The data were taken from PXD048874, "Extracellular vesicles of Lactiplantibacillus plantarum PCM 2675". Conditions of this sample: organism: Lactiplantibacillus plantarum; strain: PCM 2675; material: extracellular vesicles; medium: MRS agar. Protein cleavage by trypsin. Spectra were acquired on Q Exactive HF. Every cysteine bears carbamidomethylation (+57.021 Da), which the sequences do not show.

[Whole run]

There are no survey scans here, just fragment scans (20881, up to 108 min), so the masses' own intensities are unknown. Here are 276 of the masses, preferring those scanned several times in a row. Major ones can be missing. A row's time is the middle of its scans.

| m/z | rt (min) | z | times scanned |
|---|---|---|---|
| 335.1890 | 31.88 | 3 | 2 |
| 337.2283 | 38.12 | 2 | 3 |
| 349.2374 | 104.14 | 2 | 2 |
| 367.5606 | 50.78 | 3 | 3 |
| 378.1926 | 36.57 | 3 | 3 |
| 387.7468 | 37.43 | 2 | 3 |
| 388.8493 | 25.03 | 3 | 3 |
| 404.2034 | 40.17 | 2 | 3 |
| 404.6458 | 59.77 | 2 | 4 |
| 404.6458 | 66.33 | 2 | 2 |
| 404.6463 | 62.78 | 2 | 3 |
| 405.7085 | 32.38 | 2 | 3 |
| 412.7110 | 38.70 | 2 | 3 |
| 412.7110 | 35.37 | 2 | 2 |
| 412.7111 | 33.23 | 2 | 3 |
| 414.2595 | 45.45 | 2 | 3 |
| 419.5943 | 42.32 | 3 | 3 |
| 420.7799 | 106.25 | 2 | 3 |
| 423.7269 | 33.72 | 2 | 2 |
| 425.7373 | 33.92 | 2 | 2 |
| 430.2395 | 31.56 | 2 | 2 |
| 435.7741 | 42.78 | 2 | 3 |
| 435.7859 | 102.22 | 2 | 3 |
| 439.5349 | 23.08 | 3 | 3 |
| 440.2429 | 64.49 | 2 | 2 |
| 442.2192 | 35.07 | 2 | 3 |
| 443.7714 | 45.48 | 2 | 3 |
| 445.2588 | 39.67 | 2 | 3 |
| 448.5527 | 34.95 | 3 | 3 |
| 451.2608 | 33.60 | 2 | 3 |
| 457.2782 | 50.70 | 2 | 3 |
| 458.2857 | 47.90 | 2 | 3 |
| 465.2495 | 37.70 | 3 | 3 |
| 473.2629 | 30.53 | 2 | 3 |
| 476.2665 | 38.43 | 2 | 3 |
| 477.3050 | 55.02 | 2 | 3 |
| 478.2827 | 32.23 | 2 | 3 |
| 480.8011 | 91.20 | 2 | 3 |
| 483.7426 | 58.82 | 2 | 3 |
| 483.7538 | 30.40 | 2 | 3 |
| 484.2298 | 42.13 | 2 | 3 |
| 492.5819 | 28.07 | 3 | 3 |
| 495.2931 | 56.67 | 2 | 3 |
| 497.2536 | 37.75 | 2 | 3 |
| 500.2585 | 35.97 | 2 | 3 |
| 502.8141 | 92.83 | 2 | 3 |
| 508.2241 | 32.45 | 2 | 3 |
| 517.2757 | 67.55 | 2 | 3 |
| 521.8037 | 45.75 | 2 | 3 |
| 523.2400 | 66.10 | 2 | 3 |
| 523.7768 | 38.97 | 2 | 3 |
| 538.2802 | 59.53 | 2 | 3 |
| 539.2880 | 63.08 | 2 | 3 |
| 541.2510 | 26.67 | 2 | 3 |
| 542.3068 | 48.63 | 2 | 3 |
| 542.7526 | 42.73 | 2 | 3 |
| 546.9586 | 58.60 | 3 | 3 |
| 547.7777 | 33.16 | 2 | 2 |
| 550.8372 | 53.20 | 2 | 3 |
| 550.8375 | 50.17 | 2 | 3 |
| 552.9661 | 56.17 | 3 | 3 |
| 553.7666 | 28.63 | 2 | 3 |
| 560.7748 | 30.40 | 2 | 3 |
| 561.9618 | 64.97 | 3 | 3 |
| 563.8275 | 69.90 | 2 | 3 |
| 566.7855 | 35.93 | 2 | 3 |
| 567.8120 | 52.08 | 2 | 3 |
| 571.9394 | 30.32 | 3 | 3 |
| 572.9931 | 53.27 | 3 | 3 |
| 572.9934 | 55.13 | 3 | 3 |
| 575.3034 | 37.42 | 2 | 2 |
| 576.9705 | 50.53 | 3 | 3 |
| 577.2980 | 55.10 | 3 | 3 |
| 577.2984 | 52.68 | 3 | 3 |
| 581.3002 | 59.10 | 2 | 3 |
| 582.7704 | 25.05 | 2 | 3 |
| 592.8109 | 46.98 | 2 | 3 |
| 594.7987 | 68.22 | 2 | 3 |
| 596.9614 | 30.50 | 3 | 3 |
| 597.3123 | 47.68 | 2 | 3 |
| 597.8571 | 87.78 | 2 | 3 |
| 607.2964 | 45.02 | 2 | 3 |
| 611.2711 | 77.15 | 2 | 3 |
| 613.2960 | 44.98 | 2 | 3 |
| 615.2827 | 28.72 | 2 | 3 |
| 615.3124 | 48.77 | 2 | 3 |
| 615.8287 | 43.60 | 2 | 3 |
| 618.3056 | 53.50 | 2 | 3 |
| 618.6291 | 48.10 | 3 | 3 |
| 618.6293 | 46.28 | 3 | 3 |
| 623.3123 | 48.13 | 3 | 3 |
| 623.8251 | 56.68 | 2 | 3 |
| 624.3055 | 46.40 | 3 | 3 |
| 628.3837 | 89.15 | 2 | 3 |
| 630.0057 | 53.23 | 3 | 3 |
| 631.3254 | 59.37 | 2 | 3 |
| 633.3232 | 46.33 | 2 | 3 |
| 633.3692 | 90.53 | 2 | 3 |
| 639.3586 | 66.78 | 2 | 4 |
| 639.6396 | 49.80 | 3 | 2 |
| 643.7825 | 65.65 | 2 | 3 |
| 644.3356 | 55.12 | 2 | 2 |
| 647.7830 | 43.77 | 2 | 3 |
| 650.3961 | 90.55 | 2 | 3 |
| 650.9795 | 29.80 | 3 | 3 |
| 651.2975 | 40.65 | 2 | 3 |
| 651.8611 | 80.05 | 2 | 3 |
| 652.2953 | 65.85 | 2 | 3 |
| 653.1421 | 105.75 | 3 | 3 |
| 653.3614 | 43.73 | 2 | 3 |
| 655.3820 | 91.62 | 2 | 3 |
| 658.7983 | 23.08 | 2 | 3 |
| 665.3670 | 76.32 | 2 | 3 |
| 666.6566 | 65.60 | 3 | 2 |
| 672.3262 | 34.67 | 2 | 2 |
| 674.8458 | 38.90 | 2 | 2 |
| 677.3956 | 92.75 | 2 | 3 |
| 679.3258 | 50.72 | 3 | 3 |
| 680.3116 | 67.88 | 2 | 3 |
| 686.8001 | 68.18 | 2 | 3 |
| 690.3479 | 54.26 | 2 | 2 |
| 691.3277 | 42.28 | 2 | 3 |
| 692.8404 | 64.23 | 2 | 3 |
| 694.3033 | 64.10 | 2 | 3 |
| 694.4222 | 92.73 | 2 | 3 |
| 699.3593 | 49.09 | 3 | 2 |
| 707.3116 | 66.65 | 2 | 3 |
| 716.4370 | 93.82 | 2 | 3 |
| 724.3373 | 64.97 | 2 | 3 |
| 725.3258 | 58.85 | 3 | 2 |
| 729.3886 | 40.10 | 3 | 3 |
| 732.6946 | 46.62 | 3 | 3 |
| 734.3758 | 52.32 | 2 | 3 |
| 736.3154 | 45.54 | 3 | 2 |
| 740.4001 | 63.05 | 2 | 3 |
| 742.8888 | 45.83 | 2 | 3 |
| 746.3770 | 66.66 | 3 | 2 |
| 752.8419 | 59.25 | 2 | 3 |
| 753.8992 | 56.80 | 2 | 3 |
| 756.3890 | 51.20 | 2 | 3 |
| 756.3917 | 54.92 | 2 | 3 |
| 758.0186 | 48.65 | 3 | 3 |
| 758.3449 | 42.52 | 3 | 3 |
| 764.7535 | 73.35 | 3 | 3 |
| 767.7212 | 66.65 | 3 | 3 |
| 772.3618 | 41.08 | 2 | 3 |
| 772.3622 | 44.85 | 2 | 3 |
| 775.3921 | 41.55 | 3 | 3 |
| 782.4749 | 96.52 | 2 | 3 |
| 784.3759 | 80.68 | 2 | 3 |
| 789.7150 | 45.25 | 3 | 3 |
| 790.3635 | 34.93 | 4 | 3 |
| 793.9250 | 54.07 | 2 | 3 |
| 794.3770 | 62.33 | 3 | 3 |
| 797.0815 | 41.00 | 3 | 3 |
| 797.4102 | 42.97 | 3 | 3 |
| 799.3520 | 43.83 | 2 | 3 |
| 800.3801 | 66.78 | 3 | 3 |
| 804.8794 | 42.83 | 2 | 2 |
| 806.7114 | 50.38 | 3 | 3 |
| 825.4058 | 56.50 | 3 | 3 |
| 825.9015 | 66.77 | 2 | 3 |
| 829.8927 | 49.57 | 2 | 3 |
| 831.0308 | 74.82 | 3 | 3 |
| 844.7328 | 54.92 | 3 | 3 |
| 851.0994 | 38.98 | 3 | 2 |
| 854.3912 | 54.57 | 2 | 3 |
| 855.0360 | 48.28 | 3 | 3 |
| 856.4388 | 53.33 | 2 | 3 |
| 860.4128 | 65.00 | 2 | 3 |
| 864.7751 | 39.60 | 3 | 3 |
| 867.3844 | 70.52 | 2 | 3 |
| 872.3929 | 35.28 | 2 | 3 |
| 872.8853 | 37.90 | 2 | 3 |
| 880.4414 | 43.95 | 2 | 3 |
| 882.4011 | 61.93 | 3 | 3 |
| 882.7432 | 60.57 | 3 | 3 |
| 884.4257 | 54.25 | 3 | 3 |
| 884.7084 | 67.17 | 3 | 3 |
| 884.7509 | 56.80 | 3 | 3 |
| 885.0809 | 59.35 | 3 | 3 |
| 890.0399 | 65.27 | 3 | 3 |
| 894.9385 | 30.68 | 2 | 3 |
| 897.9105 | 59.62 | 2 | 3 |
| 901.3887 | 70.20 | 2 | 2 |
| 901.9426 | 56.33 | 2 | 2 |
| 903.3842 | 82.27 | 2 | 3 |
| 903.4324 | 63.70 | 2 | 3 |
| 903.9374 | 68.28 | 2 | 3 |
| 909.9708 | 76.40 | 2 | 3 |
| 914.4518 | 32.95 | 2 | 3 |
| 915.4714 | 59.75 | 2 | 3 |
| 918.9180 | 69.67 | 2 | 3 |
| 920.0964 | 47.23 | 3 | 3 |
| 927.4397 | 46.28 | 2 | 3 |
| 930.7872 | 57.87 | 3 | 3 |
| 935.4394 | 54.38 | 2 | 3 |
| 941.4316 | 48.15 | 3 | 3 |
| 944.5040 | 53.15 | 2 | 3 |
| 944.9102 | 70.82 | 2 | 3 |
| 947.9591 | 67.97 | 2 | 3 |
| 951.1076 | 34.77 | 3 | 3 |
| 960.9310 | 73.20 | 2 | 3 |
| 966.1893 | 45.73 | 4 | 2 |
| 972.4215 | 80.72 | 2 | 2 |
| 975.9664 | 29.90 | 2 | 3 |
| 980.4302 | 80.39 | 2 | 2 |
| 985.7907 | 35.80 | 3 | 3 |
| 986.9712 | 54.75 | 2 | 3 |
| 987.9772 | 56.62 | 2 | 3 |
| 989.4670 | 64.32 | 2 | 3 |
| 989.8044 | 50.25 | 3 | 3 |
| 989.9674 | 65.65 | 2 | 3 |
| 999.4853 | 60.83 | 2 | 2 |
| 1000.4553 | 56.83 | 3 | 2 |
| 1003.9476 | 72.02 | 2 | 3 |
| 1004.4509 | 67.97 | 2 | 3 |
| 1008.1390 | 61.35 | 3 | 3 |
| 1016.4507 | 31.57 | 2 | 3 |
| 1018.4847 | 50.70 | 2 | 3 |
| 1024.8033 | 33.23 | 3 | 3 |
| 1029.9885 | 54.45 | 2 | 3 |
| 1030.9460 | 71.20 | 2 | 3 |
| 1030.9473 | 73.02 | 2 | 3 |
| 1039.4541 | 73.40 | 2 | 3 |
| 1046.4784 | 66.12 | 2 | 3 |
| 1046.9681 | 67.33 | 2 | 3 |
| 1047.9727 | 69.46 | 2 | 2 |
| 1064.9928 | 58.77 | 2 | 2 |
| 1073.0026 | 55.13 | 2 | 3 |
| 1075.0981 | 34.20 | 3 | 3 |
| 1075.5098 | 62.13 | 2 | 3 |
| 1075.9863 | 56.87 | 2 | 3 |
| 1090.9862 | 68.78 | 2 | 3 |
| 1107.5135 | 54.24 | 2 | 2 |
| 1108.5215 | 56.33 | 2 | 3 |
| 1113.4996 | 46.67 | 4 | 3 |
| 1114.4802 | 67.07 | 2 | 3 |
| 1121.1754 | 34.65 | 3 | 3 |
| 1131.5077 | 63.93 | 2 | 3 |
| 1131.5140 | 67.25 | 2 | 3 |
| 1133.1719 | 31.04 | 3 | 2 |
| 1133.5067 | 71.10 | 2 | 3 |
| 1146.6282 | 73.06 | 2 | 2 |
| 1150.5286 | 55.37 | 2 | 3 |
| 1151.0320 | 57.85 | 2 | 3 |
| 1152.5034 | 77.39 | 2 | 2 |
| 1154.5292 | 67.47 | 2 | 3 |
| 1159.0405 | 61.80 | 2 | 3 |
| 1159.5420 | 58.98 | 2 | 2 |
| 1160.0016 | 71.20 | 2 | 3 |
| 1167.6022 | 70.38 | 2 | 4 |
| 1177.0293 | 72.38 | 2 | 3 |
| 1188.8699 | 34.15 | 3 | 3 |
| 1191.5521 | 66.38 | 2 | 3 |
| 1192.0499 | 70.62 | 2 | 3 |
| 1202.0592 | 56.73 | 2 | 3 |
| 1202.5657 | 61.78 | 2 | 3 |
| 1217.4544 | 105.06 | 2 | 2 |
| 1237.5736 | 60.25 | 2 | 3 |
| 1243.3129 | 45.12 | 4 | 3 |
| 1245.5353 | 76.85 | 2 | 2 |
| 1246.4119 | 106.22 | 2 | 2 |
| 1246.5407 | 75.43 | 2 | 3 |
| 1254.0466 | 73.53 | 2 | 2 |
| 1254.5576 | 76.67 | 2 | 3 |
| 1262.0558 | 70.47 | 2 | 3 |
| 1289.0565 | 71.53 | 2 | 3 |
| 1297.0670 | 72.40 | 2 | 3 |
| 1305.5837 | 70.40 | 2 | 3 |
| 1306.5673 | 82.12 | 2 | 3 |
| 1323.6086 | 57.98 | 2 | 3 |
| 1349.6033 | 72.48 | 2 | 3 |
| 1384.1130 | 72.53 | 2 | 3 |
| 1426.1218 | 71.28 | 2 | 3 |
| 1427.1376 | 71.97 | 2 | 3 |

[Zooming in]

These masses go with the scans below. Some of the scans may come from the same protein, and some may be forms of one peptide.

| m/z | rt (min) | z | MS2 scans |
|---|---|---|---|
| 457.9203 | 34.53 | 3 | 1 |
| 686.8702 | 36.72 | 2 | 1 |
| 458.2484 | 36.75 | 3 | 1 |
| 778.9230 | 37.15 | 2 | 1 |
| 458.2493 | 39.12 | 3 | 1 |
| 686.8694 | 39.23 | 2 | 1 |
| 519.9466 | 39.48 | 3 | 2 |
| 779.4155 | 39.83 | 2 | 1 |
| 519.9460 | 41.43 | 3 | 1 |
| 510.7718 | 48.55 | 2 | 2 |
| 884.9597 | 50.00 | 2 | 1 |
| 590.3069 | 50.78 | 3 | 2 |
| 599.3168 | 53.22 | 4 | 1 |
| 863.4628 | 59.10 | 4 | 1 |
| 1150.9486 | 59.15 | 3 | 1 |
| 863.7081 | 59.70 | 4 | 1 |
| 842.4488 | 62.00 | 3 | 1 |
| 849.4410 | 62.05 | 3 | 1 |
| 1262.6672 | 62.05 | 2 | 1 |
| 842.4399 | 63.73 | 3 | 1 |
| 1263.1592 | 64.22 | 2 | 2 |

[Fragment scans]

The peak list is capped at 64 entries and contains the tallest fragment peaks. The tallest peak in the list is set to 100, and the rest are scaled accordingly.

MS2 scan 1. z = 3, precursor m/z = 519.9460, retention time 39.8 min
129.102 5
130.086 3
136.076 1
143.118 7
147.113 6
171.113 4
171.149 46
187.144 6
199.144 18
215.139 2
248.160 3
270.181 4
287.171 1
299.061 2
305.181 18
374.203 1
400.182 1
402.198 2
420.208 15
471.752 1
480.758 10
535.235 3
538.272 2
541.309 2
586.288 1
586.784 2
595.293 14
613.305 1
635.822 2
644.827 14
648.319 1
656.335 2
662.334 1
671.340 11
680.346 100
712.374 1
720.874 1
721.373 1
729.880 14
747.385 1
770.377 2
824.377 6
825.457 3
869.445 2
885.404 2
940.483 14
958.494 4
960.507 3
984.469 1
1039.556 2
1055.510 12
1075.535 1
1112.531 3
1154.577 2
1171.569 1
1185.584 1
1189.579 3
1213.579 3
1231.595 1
Peak assignments: 147.113 y1, 248.160 y2, 305.181 y3, 420.208 y4, 535.235 y5, 648.319 y6, 747.385 y7, 960.507 y9, 480.758 y9^2+, 1075.535 y10, 538.272 y10^2+, 1189.579 y11, 595.293 y11^2+, 644.827 y12^2+, 680.346 y13^2+, 729.880 y14^2+, 199.144 b2, 270.181 b3, 129.102 y1-18, 130.086 y1-17, 287.171 y3-18, 402.198 y4-18, 471.752 y9-18^2+, 1171.569 y11-18, 586.288 y11-18^2+, 586.784 y11-17^2+, 635.822 y12-18^2+, 671.340 y13-18^2+, 720.874 y14-18^2+, 721.373 y14-17^2+, 171.149 a2, 143.118 internal VA-28, 171.113 internal VA, 400.182 internal AVND
First choice: VVAVNDGRVLDN[Deamidated]GTK
Confidence: 0.99
Source protein: Co-chaperonin GroES (groES, Q88YM6, Lactiplantibacillus plantarum)

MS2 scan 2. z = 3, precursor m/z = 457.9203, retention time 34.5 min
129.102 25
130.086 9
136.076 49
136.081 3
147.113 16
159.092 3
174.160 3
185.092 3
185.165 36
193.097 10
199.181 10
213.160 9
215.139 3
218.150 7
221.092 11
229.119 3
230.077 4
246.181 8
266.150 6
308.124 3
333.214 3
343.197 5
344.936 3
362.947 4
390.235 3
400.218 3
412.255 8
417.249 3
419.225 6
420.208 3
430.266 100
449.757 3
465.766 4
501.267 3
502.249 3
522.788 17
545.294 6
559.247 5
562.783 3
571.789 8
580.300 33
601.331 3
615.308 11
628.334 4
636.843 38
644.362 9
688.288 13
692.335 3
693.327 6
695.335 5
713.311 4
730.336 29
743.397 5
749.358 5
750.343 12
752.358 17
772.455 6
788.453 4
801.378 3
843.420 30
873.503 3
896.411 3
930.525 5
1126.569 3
Peak assignments: 147.113 y1, 246.181 y2, 333.214 y3, 430.266 y4, 545.294 y5, 644.362 y6, 772.455 y7, 873.503 y8, 930.525 y9, 465.766 y9^2+, 522.788 y10^2+, 580.300 y11^2+, 636.843 y12^2+, 213.160 b2, 1126.569 b11, 129.102 y1-18, 130.086 y1-17, 412.255 y4-18, 571.789 y11-17^2+, 628.334 y12-17^2+, 185.165 a2, 185.092 internal PS, 229.119 internal LD, 230.077 internal DN, 343.197 internal KVD
First choice: VLDNGTKVDPSVK
Confidence: 0.99
Source protein: Co-chaperonin GroES (groES, Q88YM6, Lactiplantibacillus plantarum)

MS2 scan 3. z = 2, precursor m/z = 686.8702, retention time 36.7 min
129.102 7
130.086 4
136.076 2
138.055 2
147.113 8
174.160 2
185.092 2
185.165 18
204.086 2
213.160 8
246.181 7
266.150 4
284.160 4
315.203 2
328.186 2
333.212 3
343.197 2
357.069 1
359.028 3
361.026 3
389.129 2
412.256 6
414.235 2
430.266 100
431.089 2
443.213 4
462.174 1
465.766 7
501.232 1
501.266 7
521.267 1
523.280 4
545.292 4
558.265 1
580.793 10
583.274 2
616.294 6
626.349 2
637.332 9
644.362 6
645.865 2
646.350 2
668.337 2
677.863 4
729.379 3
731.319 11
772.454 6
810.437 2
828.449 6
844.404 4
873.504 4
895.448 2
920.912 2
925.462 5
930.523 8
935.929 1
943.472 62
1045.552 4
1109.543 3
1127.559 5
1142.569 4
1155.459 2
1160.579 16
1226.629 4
Compared with scan 2, this peptide measures about 0.99 Da heavier. The peaks in common include scan 2's y3, y4, y5, y6, y7, y8, y9 and y9^2+. Shifted by that mass, divided by the ion's charge: scan 2's b11 to 1127.559, y10^2+ to 523.280, y11^2+ to 580.793, y12^2+ to 637.332.
Peak assignments: 147.113 y1, 246.181 y2, 333.212 y3, 430.266 y4, 545.292 y5, 644.362 y6, 772.454 y7, 873.504 y8, 930.523 y9, 465.766 y9^2+, 1045.552 y10, 523.280 y10^2+, 1160.579 y11, 580.793 y11^2+, 637.332 y12^2+, 213.160 b2, 328.186 b3, 443.213 b4, 729.379 b7, 828.449 b8, 943.472 b9, 1127.559 b11, 1226.629 b12, 129.102 y1-18, 130.086 y1-17, 315.203 y3-18, 412.256 y4-18, 626.349 y6-18, 1142.569 y11-18, 583.274 b6-18, 810.437 b8-18, 925.462 b9-18, 1109.543 b11-18, 185.165 a2, 677.863 p-18^2+, 185.092 internal PS, 266.150 internal PSV-18, 284.160 internal PSV, 343.197 internal KVD, 389.129 internal DN[Deamidated]GT
First choice: VLDN[Deamidated]GTKVDPSVK
Confidence: 0.99
Source protein: Co-chaperonin GroES (groES, Q88YM6, Lactiplantibacillus plantarum)

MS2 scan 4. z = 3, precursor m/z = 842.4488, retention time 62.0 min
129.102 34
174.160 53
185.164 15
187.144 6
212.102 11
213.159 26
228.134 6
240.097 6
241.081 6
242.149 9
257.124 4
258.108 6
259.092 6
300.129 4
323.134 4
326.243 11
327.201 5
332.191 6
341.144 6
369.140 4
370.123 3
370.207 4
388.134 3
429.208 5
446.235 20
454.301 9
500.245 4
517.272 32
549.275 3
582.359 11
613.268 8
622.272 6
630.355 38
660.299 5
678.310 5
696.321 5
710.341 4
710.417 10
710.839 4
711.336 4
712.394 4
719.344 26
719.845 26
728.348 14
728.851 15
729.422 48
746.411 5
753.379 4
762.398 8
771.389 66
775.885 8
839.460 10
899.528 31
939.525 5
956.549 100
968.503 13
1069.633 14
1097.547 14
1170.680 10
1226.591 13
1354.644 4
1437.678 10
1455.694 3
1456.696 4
Peak assignments: 332.191 y3, 446.235 y4, 517.272 y5, 630.355 y6, 729.422 y7, 899.528 y9, 956.549 y10, 1069.633 y11, 1170.680 y12, 771.389 y21^3+, 213.159 b2, 326.243 b3, 454.301 b4, 582.359 b5, 710.417 b6, 839.460 b7, 968.503 b8, 1097.547 b9, 1226.591 b10, 1354.644 b11, 1455.694 b12, 129.102 y1-18, 429.208 y4-17, 500.245 y5-17, 712.394 y7-17, 939.525 y10-17, 1437.678 b12-18, 185.164 a2, 228.134 internal IGG, 240.097 internal QE-18, 241.081 internal EE-18, 242.149 internal LQ, 257.124 internal QQ, 258.108 internal QE, 259.092 internal EE, 300.129 internal ANN, 327.201 internal GGIV, 370.123 internal EEE-18, 370.207 internal LQQ, 388.134 internal EEE, 1456.696 b12 isotope
First choice: VILQQQEEEEQTIGGIVIANNAK at M+1
Confidence: 0.99
Source protein: Co-chaperonin GroES (groES, Q88YM6, Lactiplantibacillus plantarum)

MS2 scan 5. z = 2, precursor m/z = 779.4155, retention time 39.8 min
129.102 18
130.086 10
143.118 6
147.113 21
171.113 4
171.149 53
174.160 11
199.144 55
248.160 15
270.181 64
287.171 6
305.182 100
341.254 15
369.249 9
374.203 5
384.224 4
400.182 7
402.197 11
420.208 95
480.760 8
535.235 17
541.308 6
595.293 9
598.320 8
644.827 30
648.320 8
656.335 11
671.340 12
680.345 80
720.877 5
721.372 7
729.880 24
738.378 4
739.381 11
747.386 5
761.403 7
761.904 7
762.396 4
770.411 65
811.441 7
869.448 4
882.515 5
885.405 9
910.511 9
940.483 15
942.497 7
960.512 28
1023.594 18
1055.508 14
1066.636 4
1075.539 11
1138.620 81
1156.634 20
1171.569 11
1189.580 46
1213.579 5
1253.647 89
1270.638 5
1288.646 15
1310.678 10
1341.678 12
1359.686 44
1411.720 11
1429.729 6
Same neutral mass as scan 1, at another charge and at about the same time. The peaks in common include that scan's y9, y9^2+, y10, y11, y11^2+, y12^2+, y13^2+ and y14^2+.
Peak assignments: 147.113 y1, 248.160 y2, 305.182 y3, 420.208 y4, 535.235 y5, 648.320 y6, 747.386 y7, 960.512 y9, 480.760 y9^2+, 1075.539 y10, 1189.580 y11, 595.293 y11^2+, 1288.646 y12, 644.827 y12^2+, 1359.686 y13, 680.345 y13^2+, 729.880 y14^2+, 199.144 b2, 270.181 b3, 369.249 b4, 598.320 b6, 811.441 b8, 910.511 b9, 1023.594 b10, 1138.620 b11, 1253.647 b12, 1310.678 b13, 1411.720 b14, 129.102 y1-18, 130.086 y1-17, 287.171 y3-18, 402.197 y4-18, 942.497 y9-18, 1171.569 y11-18, 1270.638 y12-18, 1341.678 y13-18, 671.340 y13-18^2+, 720.877 y14-18^2+, 721.372 y14-17^2+, 171.149 a2, 341.254 a4, 882.515 a9, 770.411 p-18^2+, 143.118 internal VA-28, 171.113 internal VA, 384.224 internal VAVN, 400.182 internal AVND
First choice: VVAVNDGRVLDN[Deamidated]GTK
Confidence: 0.99
Source protein: Co-chaperonin GroES (groES, Q88YM6, Lactiplantibacillus plantarum)

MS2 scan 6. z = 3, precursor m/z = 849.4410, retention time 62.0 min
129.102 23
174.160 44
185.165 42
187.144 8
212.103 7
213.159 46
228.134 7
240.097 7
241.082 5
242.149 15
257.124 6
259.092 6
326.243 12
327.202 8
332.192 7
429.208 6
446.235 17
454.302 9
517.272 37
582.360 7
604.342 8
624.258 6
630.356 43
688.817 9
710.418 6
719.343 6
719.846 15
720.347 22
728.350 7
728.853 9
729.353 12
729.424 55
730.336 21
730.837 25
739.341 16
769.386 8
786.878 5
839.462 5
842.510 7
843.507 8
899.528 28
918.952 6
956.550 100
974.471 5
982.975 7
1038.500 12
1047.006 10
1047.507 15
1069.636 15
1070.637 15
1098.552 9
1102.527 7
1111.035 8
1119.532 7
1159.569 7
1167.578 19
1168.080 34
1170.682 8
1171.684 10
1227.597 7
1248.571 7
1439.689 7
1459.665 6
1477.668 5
Peak assignments: 332.192 y3, 446.235 y4, 517.272 y5, 630.356 y6, 729.424 y7, 842.510 y8, 899.528 y9, 956.550 y10, 1069.636 y11, 1170.682 y12, 918.952 y17^2+, 982.975 y18^2+, 1047.006 y19^2+, 1111.035 y20^2+, 1167.578 y21^2+, 213.159 b2, 326.243 b3, 454.302 b4, 582.360 b5, 710.418 b6, 839.462 b7, 1119.532 b9, 1248.571 b10, 1477.668 b12, 129.102 y1-18, 429.208 y4-17, 974.471 y18-17^2+, 1038.500 y19-17^2+, 1102.527 y20-17^2+, 1459.665 b12-18, 185.165 a2, 228.134 internal IGG, 241.082 internal EE-18, 242.149 internal LQ, 257.124 internal QQ, 259.092 internal EE, 327.202 internal GGIV, 843.507 y8 isotope, 1047.507 y19^2+ isotope, 1070.637 y11 isotope, 1168.080 y21^2+ isotope, 1171.684 y12 isotope
First choice: VILQQQEEEEQTIGGIVIANNAK plus a sodium ion in place of a proton (+21.982 Da), site not determined
Confidence: 0.90
Source protein: Co-chaperonin GroES (groES, Q88YM6, Lactiplantibacillus plantarum)

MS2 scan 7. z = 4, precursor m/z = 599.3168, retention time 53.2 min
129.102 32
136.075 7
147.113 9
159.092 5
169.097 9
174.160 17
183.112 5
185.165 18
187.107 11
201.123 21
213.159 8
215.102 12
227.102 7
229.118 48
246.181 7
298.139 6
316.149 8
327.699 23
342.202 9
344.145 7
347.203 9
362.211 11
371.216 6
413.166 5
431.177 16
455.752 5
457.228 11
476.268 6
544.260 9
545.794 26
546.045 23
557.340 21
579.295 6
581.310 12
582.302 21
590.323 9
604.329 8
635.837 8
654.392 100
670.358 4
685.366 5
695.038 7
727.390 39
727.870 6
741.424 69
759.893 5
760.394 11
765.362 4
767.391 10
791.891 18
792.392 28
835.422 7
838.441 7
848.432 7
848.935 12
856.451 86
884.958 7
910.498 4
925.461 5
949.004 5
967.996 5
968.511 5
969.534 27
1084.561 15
Peak assignments: 147.113 y1, 246.181 y2, 476.268 y4, 604.329 y6, 767.391 y7, 579.295 y10^2+, 635.837 y11^2+, 685.366 y12^2+, 835.422 y15^2+, 884.958 y16^2+, 949.004 y17^2+, 695.038 y19^3+, 727.390 y20^3+, 545.794 y20^4+, 215.102 b2, 129.102 y1-18, 187.107 a2, 136.075 immonium Y, 546.045 y20^4+ isotope
First choice: VDPSVKVGDQVLFDKYAGTEVK
Confidence: 0.98
Source protein: Co-chaperonin GroES (groES, Q88YM6, Lactiplantibacillus plantarum)

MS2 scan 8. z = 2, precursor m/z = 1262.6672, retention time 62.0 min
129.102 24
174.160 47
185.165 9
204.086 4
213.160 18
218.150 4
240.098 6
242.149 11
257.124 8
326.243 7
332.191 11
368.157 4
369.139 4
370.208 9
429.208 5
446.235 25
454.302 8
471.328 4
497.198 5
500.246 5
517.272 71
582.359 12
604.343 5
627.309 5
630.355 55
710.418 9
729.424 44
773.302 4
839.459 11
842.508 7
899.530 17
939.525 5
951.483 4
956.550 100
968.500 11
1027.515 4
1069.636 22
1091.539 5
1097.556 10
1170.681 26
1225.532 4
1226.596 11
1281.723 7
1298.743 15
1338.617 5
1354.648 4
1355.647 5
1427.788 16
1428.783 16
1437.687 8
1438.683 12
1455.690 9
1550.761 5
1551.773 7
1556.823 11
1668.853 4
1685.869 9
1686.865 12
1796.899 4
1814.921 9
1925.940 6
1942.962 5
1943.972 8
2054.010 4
Relative to scan 6, this peptide measures about 21.98 Da lighter. The peaks in common include scan 6's y5, y6, y7, y8, y9, y10, y11 and y12. Shifted by that mass: scan 6's b10 to 1226.596, b12 to 1455.690.
Peak assignments: 218.150 y2, 332.191 y3, 446.235 y4, 517.272 y5, 630.355 y6, 729.424 y7, 842.508 y8, 899.530 y9, 956.550 y10, 1069.636 y11, 1170.681 y12, 1298.743 y13, 1427.788 y14, 1556.823 y15, 1685.869 y16, 1814.921 y17, 1942.962 y18, 213.160 b2, 326.243 b3, 454.302 b4, 582.359 b5, 710.418 b6, 839.459 b7, 968.500 b8, 1226.596 b10, 1354.648 b11, 1455.690 b12, 129.102 y1-18, 429.208 y4-17, 500.246 y5-17, 939.525 y10-17, 1281.723 y13-17, 1668.853 y16-17, 1796.899 y17-18, 1925.940 y18-17, 2054.010 y19-17, 1091.539 y20-17^2+, 951.483 b8-17, 1437.687 b12-18, 1550.761 b13-18, 185.165 a2, 242.149 internal LQ, 257.124 internal QQ, 370.208 internal LQQ, 1355.647 b11 isotope, 1428.783 y14 isotope, 1438.683 b12-18 isotope, 1551.773 b13-18 isotope, 1686.865 y16 isotope, 1943.972 y18 isotope
First choice: VILQQQEEEEQTIGGIVIANNAK
Confidence: 0.99
Source protein: Co-chaperonin GroES (groES, Q88YM6, Lactiplantibacillus plantarum)

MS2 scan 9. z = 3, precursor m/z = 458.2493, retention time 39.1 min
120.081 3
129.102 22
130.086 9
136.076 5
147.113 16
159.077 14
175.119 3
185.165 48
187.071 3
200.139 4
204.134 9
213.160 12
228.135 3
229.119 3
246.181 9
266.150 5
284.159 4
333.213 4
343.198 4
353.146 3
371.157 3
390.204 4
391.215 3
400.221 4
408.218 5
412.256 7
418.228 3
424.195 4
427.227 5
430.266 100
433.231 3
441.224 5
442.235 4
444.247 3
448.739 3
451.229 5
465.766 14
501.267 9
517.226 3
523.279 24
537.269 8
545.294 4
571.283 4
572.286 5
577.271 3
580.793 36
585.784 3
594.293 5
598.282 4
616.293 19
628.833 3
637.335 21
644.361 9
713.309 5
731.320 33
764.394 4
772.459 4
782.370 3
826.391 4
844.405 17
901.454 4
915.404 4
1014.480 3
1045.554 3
The same neutral mass as scan 3, in a different charge state, but 2 min later. Shared peaks include that scan's y5, y6, y7, y9^2+, y10, y10^2+, y11^2+ and y12^2+.
Peak assignments: 147.113 y1, 246.181 y2, 333.213 y3, 430.266 y4, 545.294 y5, 644.361 y6, 772.459 y7, 465.766 y9^2+, 1045.554 y10, 523.279 y10^2+, 580.793 y11^2+, 637.335 y12^2+, 213.160 b2, 129.102 y1-18, 130.086 y1-17, 412.256 y4-18, 572.286 y11-17^2+, 185.165 a2, 159.077 internal GT, 229.119 internal LD, 266.150 internal PSV-18, 284.159 internal PSV, 343.198 internal KVD, 444.247 internal TKVD
First choice: VLDN[Deamidated]GTKVDPSVK
Confidence: 0.99
Source protein: Co-chaperonin GroES (groES, Q88YM6, Lactiplantibacillus plantarum)

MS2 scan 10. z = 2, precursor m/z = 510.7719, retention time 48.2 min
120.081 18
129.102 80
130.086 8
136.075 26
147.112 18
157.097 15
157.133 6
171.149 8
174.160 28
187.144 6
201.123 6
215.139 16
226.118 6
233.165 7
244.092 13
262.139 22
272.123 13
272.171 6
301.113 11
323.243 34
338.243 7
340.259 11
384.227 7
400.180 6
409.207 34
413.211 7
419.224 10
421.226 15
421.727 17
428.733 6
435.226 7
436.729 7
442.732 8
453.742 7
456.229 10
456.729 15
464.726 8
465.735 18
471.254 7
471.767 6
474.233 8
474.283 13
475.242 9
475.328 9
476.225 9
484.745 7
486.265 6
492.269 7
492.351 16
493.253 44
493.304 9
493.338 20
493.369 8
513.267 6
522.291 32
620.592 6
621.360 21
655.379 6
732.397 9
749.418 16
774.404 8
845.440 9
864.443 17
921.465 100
Peak assignments: 147.112 y1, 262.139 y2, 409.207 y3, 522.291 y4, 621.360 y5, 749.418 y6, 864.443 y7, 921.465 y8, 157.097 b2, 272.123 b3, 400.180 b4, 130.086 y1-17, 732.397 y6-17, 129.102 a2, 244.092 internal DQ, 301.113 internal GDQ, 120.081 immonium F
First choice: VGDQVLFDK
Confidence: 0.99
Source protein: Co-chaperonin GroES (groES, Q88YM6, Lactiplantibacillus plantarum)

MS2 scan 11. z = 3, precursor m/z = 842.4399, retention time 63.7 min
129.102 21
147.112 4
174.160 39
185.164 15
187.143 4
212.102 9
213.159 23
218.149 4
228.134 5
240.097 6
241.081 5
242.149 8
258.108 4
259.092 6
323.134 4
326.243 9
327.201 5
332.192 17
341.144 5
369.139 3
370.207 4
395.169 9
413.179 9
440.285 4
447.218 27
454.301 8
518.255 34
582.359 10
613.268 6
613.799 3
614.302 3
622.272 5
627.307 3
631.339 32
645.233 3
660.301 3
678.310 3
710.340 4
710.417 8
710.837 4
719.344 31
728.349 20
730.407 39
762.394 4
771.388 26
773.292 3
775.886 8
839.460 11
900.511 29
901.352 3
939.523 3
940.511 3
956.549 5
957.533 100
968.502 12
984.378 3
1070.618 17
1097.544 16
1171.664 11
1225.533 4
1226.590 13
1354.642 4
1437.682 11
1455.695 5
Against scan 8, the neutral mass is about 0.98 Da heavier. The peaks in common include that scan's b6, b7, b8, b10, b11, b12, y2 and y3. Shifted by that mass: scan 8's y4 to 447.218, y5 to 518.255, y6 to 631.339, y7 to 730.407, y9 to 900.511.
Peak assignments: 147.112 y1, 218.149 y2, 332.192 y3, 447.218 y4, 518.255 y5, 631.339 y6, 730.407 y7, 900.511 y9, 957.533 y10, 1070.618 y11, 1171.664 y12, 213.159 b2, 326.243 b3, 454.301 b4, 582.359 b5, 710.417 b6, 839.460 b7, 968.502 b8, 1097.544 b9, 1226.590 b10, 1354.642 b11, 1455.695 b12, 129.102 y1-18, 940.511 y10-17, 1437.682 b12-18, 185.164 a2, 228.134 internal IGG, 240.097 internal QE-18, 241.081 internal EE-18, 242.149 internal LQ, 258.108 internal QE, 259.092 internal EE, 327.201 internal GGIV, 370.207 internal LQQ
First choice: VILQQQEEEEQTIGGIVIAN[Deamidated]NAK
Confidence: 0.95
Source protein: Co-chaperonin GroES (groES, Q88YM6, Lactiplantibacillus plantarum)

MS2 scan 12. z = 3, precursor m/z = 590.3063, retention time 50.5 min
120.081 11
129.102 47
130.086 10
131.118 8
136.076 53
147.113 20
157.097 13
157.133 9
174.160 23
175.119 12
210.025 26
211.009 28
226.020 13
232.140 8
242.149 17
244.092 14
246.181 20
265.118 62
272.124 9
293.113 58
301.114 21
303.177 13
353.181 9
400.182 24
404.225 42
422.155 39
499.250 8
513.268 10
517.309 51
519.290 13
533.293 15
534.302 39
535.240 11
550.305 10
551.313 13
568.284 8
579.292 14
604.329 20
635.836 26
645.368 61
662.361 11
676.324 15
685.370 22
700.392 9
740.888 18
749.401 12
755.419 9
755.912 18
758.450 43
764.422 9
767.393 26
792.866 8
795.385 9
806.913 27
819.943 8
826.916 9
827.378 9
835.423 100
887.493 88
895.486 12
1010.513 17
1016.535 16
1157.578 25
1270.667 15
Against scan 7, this peptide measures about 625.34 Da lighter. Recurring here: that scan's y1, y2, y6, y7, y10^2+, y11^2+, y12^2+ and y15^2+.
Peak assignments: 147.113 y1, 246.181 y2, 533.293 y5, 604.329 y6, 767.393 y7, 895.486 y8, 1010.513 y9, 1157.578 y10, 579.292 y10^2+, 1270.667 y11, 635.836 y11^2+, 685.370 y12^2+, 749.401 y13^2+, 806.913 y14^2+, 835.423 y15^2+, 157.097 b2, 272.124 b3, 400.182 b4, 499.250 b5, 130.086 y1-17, 740.888 y13-17^2+, 826.916 y15-17^2+, 129.102 a2, 301.114 internal GDQ, 120.081 immonium F, 136.076 immonium Y
First choice: VGDQVLFDKYAGTEVK
Confidence: 0.99
Source protein: Co-chaperonin GroES (groES, Q88YM6, Lactiplantibacillus plantarum)
Further peaks fit a co-eluting peptide: YEELQITAGR [z=2] - 175.119 y1, 232.140 y2, 293.113 b2, 303.177 y3, 404.225 y4, 422.155 b3, 517.309 y5, 535.240 b4, 645.368 y6, 758.450 y7, 887.493 y8, 1016.535 y9

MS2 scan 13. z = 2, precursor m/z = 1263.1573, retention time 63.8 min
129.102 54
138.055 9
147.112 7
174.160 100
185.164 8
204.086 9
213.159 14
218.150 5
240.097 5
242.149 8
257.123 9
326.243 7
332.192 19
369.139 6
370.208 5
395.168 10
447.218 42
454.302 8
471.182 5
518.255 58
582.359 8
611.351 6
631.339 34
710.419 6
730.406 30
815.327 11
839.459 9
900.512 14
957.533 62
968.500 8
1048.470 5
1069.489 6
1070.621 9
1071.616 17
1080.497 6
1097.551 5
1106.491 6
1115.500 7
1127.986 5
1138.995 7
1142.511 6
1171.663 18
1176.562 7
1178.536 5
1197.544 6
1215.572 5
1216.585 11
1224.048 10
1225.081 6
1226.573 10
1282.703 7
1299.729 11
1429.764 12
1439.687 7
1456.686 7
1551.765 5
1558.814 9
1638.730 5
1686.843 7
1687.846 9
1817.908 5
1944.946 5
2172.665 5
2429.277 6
The same neutral mass as scan 11, at another charge and at about the same time. Recurring here: that scan's y4, y5, y6, y7, y9, y10, y11 and y12.
Peak assignments: 147.112 y1, 218.150 y2, 332.192 y3, 447.218 y4, 518.255 y5, 631.339 y6, 730.406 y7, 900.512 y9, 957.533 y10, 1070.621 y11, 1171.663 y12, 1299.729 y13, 1686.843 y16, 213.159 b2, 326.243 b3, 454.302 b4, 582.359 b5, 710.419 b6, 839.459 b7, 968.500 b8, 1097.551 b9, 129.102 y1-18, 1282.703 y13-17, 185.164 a2, 242.149 internal LQ, 257.123 internal QQ, 370.208 internal LQQ, 1687.846 y16 isotope
First choice: VILQQQEEEEQTIGGIVIAN[Deamidated]NAK
Confidence: 0.98
Source protein: Co-chaperonin GroES (groES, Q88YM6, Lactiplantibacillus plantarum)

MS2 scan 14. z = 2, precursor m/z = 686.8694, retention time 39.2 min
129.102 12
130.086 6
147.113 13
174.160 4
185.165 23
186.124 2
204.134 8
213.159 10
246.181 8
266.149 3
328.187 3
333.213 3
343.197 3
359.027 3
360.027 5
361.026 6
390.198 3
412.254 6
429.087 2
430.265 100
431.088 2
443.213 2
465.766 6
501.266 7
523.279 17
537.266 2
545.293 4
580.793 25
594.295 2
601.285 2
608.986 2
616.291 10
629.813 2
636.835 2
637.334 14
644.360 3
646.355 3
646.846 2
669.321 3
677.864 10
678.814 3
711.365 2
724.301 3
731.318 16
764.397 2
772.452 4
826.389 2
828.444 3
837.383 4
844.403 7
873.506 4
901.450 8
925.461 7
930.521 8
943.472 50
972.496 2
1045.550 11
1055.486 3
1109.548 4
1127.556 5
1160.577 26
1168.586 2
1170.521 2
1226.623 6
The same precursor as scan 3, but 3 min later. Recurring here: scan 3's y8, y9, y9^2+, y10, y10^2+, y11, y11^2+ and y12^2+.
Peak assignments: 147.113 y1, 246.181 y2, 333.213 y3, 430.265 y4, 545.293 y5, 644.360 y6, 772.452 y7, 873.506 y8, 930.521 y9, 465.766 y9^2+, 1045.550 y10, 523.279 y10^2+, 1160.577 y11, 580.793 y11^2+, 637.334 y12^2+, 213.159 b2, 328.187 b3, 443.213 b4, 601.285 b6, 828.444 b8, 943.472 b9, 1127.556 b11, 1226.623 b12, 129.102 y1-18, 130.086 y1-17, 412.254 y4-18, 711.365 b7-18, 925.461 b9-18, 1109.548 b11-18, 185.165 a2, 677.864 p-18^2+, 343.197 internal KVD
First choice: VLDN[Deamidated]GTKVDPSVK
Confidence: 0.99
Source protein: Co-chaperonin GroES (groES, Q88YM6, Lactiplantibacillus plantarum)

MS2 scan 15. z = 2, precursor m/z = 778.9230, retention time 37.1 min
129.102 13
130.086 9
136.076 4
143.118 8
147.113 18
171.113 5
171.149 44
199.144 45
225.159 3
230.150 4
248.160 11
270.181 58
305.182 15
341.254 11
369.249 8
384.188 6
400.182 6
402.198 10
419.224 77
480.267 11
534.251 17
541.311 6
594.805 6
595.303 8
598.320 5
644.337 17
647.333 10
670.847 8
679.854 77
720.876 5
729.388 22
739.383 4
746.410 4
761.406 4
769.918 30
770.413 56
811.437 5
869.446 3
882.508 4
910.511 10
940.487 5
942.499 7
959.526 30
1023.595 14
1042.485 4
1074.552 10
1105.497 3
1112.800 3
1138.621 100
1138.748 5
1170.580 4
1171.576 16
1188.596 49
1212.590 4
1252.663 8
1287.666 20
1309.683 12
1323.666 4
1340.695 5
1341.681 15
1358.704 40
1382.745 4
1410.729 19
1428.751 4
Relative to scan 1, the neutral mass is about 0.98 Da lighter. Shared peaks include scan 1's b2, b3, y1, y2 and y3. Moved by the same mass: that scan's y4 to 419.224, y5 to 534.251, y6 to 647.333, y7 to 746.410, y9 to 959.526.
Peak assignments: 147.113 y1, 248.160 y2, 305.182 y3, 419.224 y4, 534.251 y5, 647.333 y6, 746.410 y7, 959.526 y9, 480.267 y9^2+, 1074.552 y10, 1188.596 y11, 594.805 y11^2+, 1287.666 y12, 644.337 y12^2+, 1358.704 y13, 679.854 y13^2+, 729.388 y14^2+, 199.144 b2, 270.181 b3, 369.249 b4, 598.320 b6, 811.437 b8, 910.511 b9, 1023.595 b10, 1138.621 b11, 1252.663 b12, 1309.683 b13, 1410.729 b14, 129.102 y1-18, 130.086 y1-17, 230.150 y2-18, 402.198 y4-17, 942.499 y9-17, 1170.580 y11-18, 1171.576 y11-17, 1340.695 y13-18, 1341.681 y13-17, 670.847 y13-18^2+, 720.876 y14-17^2+, 171.149 a2, 341.254 a4, 1382.745 a14, 769.918 p-18^2+, 770.413 p-17^2+, 143.118 internal VA-28, 171.113 internal VA, 400.182 internal AVND, 595.303 y11^2+ isotope
First choice: VVAVNDGRVLDNGTK
Confidence: 0.99
Source protein: Co-chaperonin GroES (groES, Q88YM6, Lactiplantibacillus plantarum)

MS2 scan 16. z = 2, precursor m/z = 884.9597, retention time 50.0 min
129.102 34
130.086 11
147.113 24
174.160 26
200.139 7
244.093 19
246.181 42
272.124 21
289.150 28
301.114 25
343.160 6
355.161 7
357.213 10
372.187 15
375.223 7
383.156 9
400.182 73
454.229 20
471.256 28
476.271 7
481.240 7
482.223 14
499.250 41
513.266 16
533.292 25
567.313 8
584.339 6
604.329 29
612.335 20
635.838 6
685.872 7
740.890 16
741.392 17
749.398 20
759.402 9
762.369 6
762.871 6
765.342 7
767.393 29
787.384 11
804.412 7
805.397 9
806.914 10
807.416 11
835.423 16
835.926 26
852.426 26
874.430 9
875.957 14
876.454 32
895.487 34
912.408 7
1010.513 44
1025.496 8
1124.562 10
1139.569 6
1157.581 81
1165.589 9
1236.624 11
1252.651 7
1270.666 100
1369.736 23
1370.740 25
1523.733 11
The same neutral mass as scan 12, at another charge and at about the same time. The peaks in common include that scan's y8, y9, y10, y11, y11^2+, y13^2+, y14^2+ and y15^2+.
Peak assignments: 147.113 y1, 246.181 y2, 375.223 y3, 476.271 y4, 533.292 y5, 604.329 y6, 767.393 y7, 895.487 y8, 1010.513 y9, 1157.581 y10, 1270.666 y11, 635.838 y11^2+, 1369.736 y12, 749.398 y13^2+, 806.914 y14^2+, 835.423 y15^2+, 272.124 b3, 400.182 b4, 499.250 b5, 612.335 b6, 759.402 b7, 874.430 b8, 1165.589 b10, 1236.624 b11, 1523.733 b14, 762.369 b14^2+, 130.086 y1-17, 357.213 y3-18, 1139.569 y10-18, 1252.651 y11-18, 740.890 y13-17^2+, 383.156 b4-17, 481.240 b5-18, 482.223 b5-17, 741.392 b7-18, 129.102 a2, 372.187 a4, 471.256 a5, 584.339 a6, 875.957 p-18^2+, 244.093 internal DQ, 301.114 internal GDQ, 343.160 internal DQV, 762.871 b14^2+ isotope, 807.416 y14^2+ isotope, 835.926 y15^2+ isotope, 1370.740 y12 isotope
First choice: VGDQVLFDKYAGTEVK
Confidence: 0.99
Source protein: Co-chaperonin GroES (groES, Q88YM6, Lactiplantibacillus plantarum)

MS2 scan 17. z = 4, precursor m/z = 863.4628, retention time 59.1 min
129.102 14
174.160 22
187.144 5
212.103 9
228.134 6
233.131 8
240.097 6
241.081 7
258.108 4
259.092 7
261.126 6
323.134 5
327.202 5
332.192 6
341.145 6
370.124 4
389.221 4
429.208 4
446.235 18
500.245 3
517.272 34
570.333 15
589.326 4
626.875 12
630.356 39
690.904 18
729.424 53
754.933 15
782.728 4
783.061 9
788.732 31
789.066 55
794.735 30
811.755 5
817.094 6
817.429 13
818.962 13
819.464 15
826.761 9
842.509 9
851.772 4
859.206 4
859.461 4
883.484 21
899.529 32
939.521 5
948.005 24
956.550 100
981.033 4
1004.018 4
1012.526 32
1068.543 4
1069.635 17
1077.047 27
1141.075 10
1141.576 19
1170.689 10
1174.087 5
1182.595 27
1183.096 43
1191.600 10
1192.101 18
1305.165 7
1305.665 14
Relative to scan 8, this peptide measures about 926.50 Da heavier. Shared peaks include scan 8's y5, y6, y7, y8, y9, y10, y11 and y12.
Peak assignments: 332.192 y3, 446.235 y4, 517.272 y5, 630.356 y6, 729.424 y7, 842.509 y8, 899.529 y9, 956.550 y10, 1069.635 y11, 1170.689 y12, 261.126 b2, 389.221 b3, 570.333 b10^2+, 626.875 b11^2+, 690.904 b12^2+, 754.933 b13^2+, 818.962 b14^2+, 883.484 b15^2+, 589.326 b15^3+, 948.005 b16^2+, 1012.526 b17^2+, 1077.047 b18^2+, 1141.075 b19^2+, 1191.600 b20^2+, 794.735 b20^3+, 1305.165 b23^2+, 129.102 y1-18, 429.208 y4-17, 500.245 y5-17, 939.521 y10-17, 1004.018 b17-17^2+, 1068.543 b18-17^2+, 1182.595 b20-18^2+, 1183.096 b20-17^2+, 233.131 a2, 859.206 p-17^4+, 228.134 internal IGG, 240.097 internal QE-18, 241.081 internal EE-18, 258.108 internal QE, 259.092 internal EE, 327.202 internal GGIV, 819.464 b14^2+ isotope, 859.461 p-17^4+ isotope, 1141.576 b19^2+ isotope, 1192.101 b20^2+ isotope, 1305.665 b23^2+ isotope
First choice: M[Oxidation]LKPLGDRVILQQQEEEEQTIGGIVIANNAK
Confidence: 0.99
Source protein: Co-chaperonin GroES (groES, Q88YM6, Lactiplantibacillus plantarum)

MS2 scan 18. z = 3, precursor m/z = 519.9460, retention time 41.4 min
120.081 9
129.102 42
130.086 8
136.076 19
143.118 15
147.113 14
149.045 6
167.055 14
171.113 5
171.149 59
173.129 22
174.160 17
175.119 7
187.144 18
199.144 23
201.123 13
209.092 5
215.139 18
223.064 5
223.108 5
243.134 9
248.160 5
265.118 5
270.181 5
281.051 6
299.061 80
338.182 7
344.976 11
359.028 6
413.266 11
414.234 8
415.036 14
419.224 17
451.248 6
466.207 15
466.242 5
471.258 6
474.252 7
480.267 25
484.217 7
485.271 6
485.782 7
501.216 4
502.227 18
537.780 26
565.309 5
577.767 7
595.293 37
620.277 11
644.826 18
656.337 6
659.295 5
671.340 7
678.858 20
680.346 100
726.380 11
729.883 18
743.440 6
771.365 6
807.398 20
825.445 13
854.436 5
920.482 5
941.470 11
Same precursor as scan 1, but 2 min later. A modification may sit on another residue here, which would move the fragments between the two sites. Shared peaks include that scan's b2, b3, y1, y2, y11^2+, y12^2+, y13^2+ and y14^2+.
Peak assignments: 147.113 y1, 248.160 y2, 419.224 y4, 480.267 y9^2+, 537.780 y10^2+, 595.293 y11^2+, 644.826 y12^2+, 680.346 y13^2+, 729.883 y14^2+, 199.144 b2, 270.181 b3, 129.102 y1-18, 130.086 y1-17, 471.258 y9-18^2+, 671.340 y13-18^2+, 171.149 a2
First choice: VVAVN[Deamidated]DGRVLDNGTK
Confidence: 0.99
Source protein: Co-chaperonin GroES (groES, Q88YM6, Lactiplantibacillus plantarum)

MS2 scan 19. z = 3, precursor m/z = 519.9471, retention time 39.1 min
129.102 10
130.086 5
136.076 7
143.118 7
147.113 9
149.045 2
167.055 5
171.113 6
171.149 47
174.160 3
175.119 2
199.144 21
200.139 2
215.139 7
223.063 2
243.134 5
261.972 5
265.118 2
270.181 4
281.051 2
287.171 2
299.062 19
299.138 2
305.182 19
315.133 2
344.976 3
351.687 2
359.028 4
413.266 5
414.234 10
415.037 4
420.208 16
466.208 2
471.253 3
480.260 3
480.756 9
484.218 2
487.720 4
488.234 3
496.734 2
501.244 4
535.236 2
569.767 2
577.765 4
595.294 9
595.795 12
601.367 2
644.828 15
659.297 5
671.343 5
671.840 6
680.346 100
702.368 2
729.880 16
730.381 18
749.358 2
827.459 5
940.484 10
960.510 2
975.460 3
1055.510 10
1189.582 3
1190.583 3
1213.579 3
Same neutral mass as scan 5, in a different charge state. Recurring here: that scan's y5, y9, y9^2+, y11, y11^2+, y12^2+, y13^2+ and y14^2+.
Peak assignments: 147.113 y1, 305.182 y3, 420.208 y4, 535.236 y5, 960.510 y9, 480.756 y9^2+, 1189.582 y11, 595.294 y11^2+, 644.828 y12^2+, 680.346 y13^2+, 729.880 y14^2+, 199.144 b2, 270.181 b3, 129.102 y1-18, 130.086 y1-17, 287.171 y3-18, 671.343 y13-18^2+, 171.149 a2, 143.118 internal VA-28, 171.113 internal VA, 595.795 y11^2+ isotope, 671.840 y13-18^2+ isotope, 730.381 y14^2+ isotope, 1190.583 y11 isotope
First choice: VVAVNDGRVLDN[Deamidated]GTK
Confidence: 0.99
Source protein: Co-chaperonin GroES (groES, Q88YM6, Lactiplantibacillus plantarum)

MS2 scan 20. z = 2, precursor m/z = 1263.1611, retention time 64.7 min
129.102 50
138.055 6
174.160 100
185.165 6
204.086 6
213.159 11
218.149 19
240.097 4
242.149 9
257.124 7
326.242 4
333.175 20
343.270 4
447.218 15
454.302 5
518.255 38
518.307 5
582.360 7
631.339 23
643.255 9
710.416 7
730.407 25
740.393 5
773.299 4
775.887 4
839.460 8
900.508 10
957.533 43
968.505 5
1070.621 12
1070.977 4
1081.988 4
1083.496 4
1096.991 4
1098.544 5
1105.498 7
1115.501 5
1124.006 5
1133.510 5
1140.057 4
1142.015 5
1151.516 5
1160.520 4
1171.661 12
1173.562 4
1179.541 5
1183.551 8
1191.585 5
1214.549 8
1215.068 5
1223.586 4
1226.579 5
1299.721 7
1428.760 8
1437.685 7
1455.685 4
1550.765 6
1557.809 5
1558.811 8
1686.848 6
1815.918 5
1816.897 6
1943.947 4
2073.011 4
The same precursor as scan 13. A modification may sit on another residue here, which would move the fragments between the two sites. Recurring here: scan 13's y6, y7, y9, y10, y11, y12, y13 and y16.
Peak assignments: 218.149 y2, 333.175 y3, 447.218 y4, 518.255 y5, 631.339 y6, 730.407 y7, 900.508 y9, 957.533 y10, 1070.621 y11, 1171.661 y12, 1299.721 y13, 1428.760 y14, 1557.809 y15, 1686.848 y16, 1943.947 y18, 213.159 b2, 326.242 b3, 454.302 b4, 582.360 b5, 710.416 b6, 839.460 b7, 968.505 b8, 1226.579 b10, 1455.685 b12, 129.102 y1-18, 1437.685 b12-18, 1550.765 b13-18, 185.165 a2, 242.149 internal LQ, 257.124 internal QQ, 1558.811 y15 isotope
First choice: VILQQQEEEEQTIGGIVIANN[Deamidated]AK
Confidence: 0.98
Source protein: Co-chaperonin GroES (groES, Q88YM6, Lactiplantibacillus plantarum)

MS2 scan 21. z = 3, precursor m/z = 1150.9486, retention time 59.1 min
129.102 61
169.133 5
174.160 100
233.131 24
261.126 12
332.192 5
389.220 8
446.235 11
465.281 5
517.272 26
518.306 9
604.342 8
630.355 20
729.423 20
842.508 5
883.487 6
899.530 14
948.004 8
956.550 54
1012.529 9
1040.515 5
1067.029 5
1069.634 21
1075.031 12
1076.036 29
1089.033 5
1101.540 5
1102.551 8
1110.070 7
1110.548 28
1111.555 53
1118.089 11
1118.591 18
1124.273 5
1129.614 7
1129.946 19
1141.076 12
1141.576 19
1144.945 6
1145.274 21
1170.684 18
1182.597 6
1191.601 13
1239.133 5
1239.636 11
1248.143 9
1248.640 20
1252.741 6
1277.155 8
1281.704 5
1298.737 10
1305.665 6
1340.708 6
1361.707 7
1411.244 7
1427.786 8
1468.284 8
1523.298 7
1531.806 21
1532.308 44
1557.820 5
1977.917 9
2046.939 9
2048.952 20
Same neutral mass as scan 17, in a different charge state and at about the same time. Shared peaks include that scan's y5, y6, y7, y8, y9, y10, y11 and y12.
Peak assignments: 332.192 y3, 446.235 y4, 517.272 y5, 630.355 y6, 729.423 y7, 842.508 y8, 899.530 y9, 956.550 y10, 1069.634 y11, 1170.684 y12, 1298.737 y13, 1427.786 y14, 1340.708 y24^2+, 1531.806 y28^2+, 261.126 b2, 389.220 b3, 1252.741 b11, 883.487 b15^2+, 948.004 b16^2+, 1012.529 b17^2+, 1141.076 b19^2+, 1191.601 b20^2+, 1248.143 b21^2+, 1361.707 b24^2+, 1411.244 b25^2+, 129.102 y1-18, 1281.704 y13-17, 1523.298 y28-17^2+, 1182.597 b20-18^2+, 1239.133 b21-18^2+, 1239.636 b21-17^2+, 233.131 a2, 1129.614 p-64^3+, 1144.945 p-18^3+, 1145.274 p-17^3+, 1129.946 p-64^3+ isotope, 1141.576 b19^2+ isotope, 1248.640 b21^2+ isotope, 1532.308 y28^2+ isotope
First choice: M[Oxidation]LKPLGDRVILQQQEEEEQTIGGIVIANNAK
Confidence: 0.99
Source protein: Co-chaperonin GroES (groES, Q88YM6, Lactiplantibacillus plantarum)

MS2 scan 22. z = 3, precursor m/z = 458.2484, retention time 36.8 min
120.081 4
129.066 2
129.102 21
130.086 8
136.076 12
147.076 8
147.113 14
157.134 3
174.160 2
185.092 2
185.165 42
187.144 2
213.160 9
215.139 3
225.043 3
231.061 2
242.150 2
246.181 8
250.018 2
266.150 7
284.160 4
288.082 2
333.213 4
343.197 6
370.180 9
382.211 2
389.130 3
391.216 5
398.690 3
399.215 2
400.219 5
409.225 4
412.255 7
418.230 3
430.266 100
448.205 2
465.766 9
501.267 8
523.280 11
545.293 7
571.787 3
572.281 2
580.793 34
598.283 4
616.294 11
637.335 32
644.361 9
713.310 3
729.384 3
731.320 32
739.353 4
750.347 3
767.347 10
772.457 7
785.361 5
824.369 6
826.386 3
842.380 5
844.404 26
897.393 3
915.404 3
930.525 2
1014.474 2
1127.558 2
The same neutral mass as scan 14, in a different charge state, but 2 min earlier. The peaks in common include scan 14's y5, y6, y7, y9, y9^2+, y10^2+, y11^2+ and y12^2+.
Peak assignments: 147.113 y1, 246.181 y2, 333.213 y3, 430.266 y4, 545.293 y5, 644.361 y6, 772.457 y7, 930.525 y9, 465.766 y9^2+, 523.280 y10^2+, 580.793 y11^2+, 637.335 y12^2+, 213.160 b2, 729.384 b7, 1127.558 b11, 129.102 y1-18, 130.086 y1-17, 412.255 y4-18, 571.787 y11-18^2+, 572.281 y11-17^2+, 185.165 a2, 185.092 internal PS, 231.061 internal DN[Deamidated], 266.150 internal PSV-18, 284.160 internal PSV, 288.082 internal DN[Deamidated]G, 343.197 internal KVD, 389.130 internal DN[Deamidated]GT
First choice: VLDN[Deamidated]GTKVDPSVK
Confidence: 0.99
Source protein: Co-chaperonin GroES (groES, Q88YM6, Lactiplantibacillus plantarum)

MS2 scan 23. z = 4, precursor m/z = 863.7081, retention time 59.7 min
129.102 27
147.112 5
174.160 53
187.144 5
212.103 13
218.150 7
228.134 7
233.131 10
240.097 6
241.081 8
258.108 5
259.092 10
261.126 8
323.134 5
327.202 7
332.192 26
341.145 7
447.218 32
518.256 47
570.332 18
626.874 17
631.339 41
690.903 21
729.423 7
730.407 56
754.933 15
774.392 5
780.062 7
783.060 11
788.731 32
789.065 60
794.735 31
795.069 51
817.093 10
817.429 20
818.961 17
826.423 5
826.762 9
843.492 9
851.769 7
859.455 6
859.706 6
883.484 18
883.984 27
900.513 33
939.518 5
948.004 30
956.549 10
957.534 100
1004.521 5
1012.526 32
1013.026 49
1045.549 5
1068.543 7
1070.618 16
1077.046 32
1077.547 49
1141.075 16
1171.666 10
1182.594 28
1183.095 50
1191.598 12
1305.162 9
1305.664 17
Against scan 21, this peptide measures about 0.98 Da heavier. Recurring here: scan 21's b2, b15^2+, b16^2+, b17^2+, b19^2+, b20^2+ and y3. Shifted by that mass: scan 21's y4 to 447.218, y5 to 518.256, y6 to 631.339, y7 to 730.407, y8 to 843.492.
Peak assignments: 147.112 y1, 218.150 y2, 332.192 y3, 447.218 y4, 518.256 y5, 631.339 y6, 730.407 y7, 843.492 y8, 900.513 y9, 957.534 y10, 1070.618 y11, 1171.666 y12, 261.126 b2, 570.332 b10^2+, 626.874 b11^2+, 690.903 b12^2+, 754.933 b13^2+, 818.961 b14^2+, 883.484 b15^2+, 948.004 b16^2+, 1012.526 b17^2+, 1077.046 b18^2+, 1141.075 b19^2+, 1191.598 b20^2+, 794.735 b20^3+, 1305.162 b23^2+, 129.102 y1-18, 1068.543 b18-17^2+, 1182.594 b20-18^2+, 1183.095 b20-17^2+, 233.131 a2, 859.455 p-17^4+, 228.134 internal IGG, 240.097 internal QE-18, 241.081 internal EE-18, 258.108 internal QE, 259.092 internal EE, 327.202 internal GGIV, 795.069 b20^3+ isotope, 859.706 p-17^4+ isotope, 883.984 b15^2+ isotope, 1013.026 b17^2+ isotope, 1077.547 b18^2+ isotope, 1305.664 b23^2+ isotope
First choice: M[Oxidation]LKPLGDRVILQQQEEEEQTIGGIVIAN[Deamidated]NAK
Confidence: 0.95
Not ruled out: M[Oxidation]LKPLGDRVILQQQEEEEQTIGGIVIANN[Deamidated]AK [0.05]
The fragments leave the site open.
Source protein: Co-chaperonin GroES (groES, Q88YM6, Lactiplantibacillus plantarum)

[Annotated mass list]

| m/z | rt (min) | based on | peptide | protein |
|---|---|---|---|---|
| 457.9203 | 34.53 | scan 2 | VLDNGTKVDPSVK | groES |
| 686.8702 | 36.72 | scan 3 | VLDN[Deamidated]GTKVDPSVK | groES |
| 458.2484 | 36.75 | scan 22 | VLDN[Deamidated]GTKVDPSVK | groES |
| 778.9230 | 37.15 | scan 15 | VVAVNDGRVLDNGTK | groES |
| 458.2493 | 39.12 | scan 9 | VLDN[Deamidated]GTKVDPSVK | groES |
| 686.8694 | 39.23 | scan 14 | VLDN[Deamidated]GTKVDPSVK | groES |
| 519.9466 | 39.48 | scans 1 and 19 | VVAVNDGRVLDN[Deamidated]GTK | groES |
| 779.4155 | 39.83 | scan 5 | VVAVNDGRVLDN[Deamidated]GTK | groES |
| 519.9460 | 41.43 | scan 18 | VVAVN[Deamidated]DGRVLDNGTK | groES |
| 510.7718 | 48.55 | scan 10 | VGDQVLFDK | groES |
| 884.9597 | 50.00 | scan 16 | VGDQVLFDKYAGTEVK | groES |
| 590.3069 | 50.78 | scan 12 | VGDQVLFDKYAGTEVK | groES |
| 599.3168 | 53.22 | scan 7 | VDPSVKVGDQVLFDKYAGTEVK | groES |
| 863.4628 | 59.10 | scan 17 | M[Oxidation]LKPLGDRVILQQQEEEEQTIGGIVIANNAK | groES |
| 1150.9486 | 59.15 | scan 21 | M[Oxidation]LKPLGDRVILQQQEEEEQTIGGIVIANNAK | groES |
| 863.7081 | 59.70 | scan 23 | M[Oxidation]LKPLGDRVILQQQEEEEQTIGGIVIAN[Deamidated]NAK (site uncertain) | groES |
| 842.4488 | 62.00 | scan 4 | VILQQQEEEEQTIGGIVIANNAK at M+1 | groES |
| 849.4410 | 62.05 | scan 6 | VILQQQEEEEQTIGGIVIANNAK with a sodium ion in place of a proton (+21.982 Da) (unlocalised) | groES |
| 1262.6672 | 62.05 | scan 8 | VILQQQEEEEQTIGGIVIANNAK | groES |
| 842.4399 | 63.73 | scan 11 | VILQQQEEEEQTIGGIVIAN[Deamidated]NAK | groES |
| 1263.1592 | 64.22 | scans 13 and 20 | VILQQQEEEEQTIGGIVIANN[Deamidated]AK | groES |

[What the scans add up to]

- Scans 1, 2, 3, 4, 5, 6, 7, 8, 9, 10, 11, 12, 13, 14, 15, 16, 17, 18, 19, 20, 21, 22 and 23: 7 peptides of Co-chaperonin GroES (groES, Q88YM6, Lactiplantibacillus plantarum). These scans cover residues 1-31 and 39-75 of its 94 residues.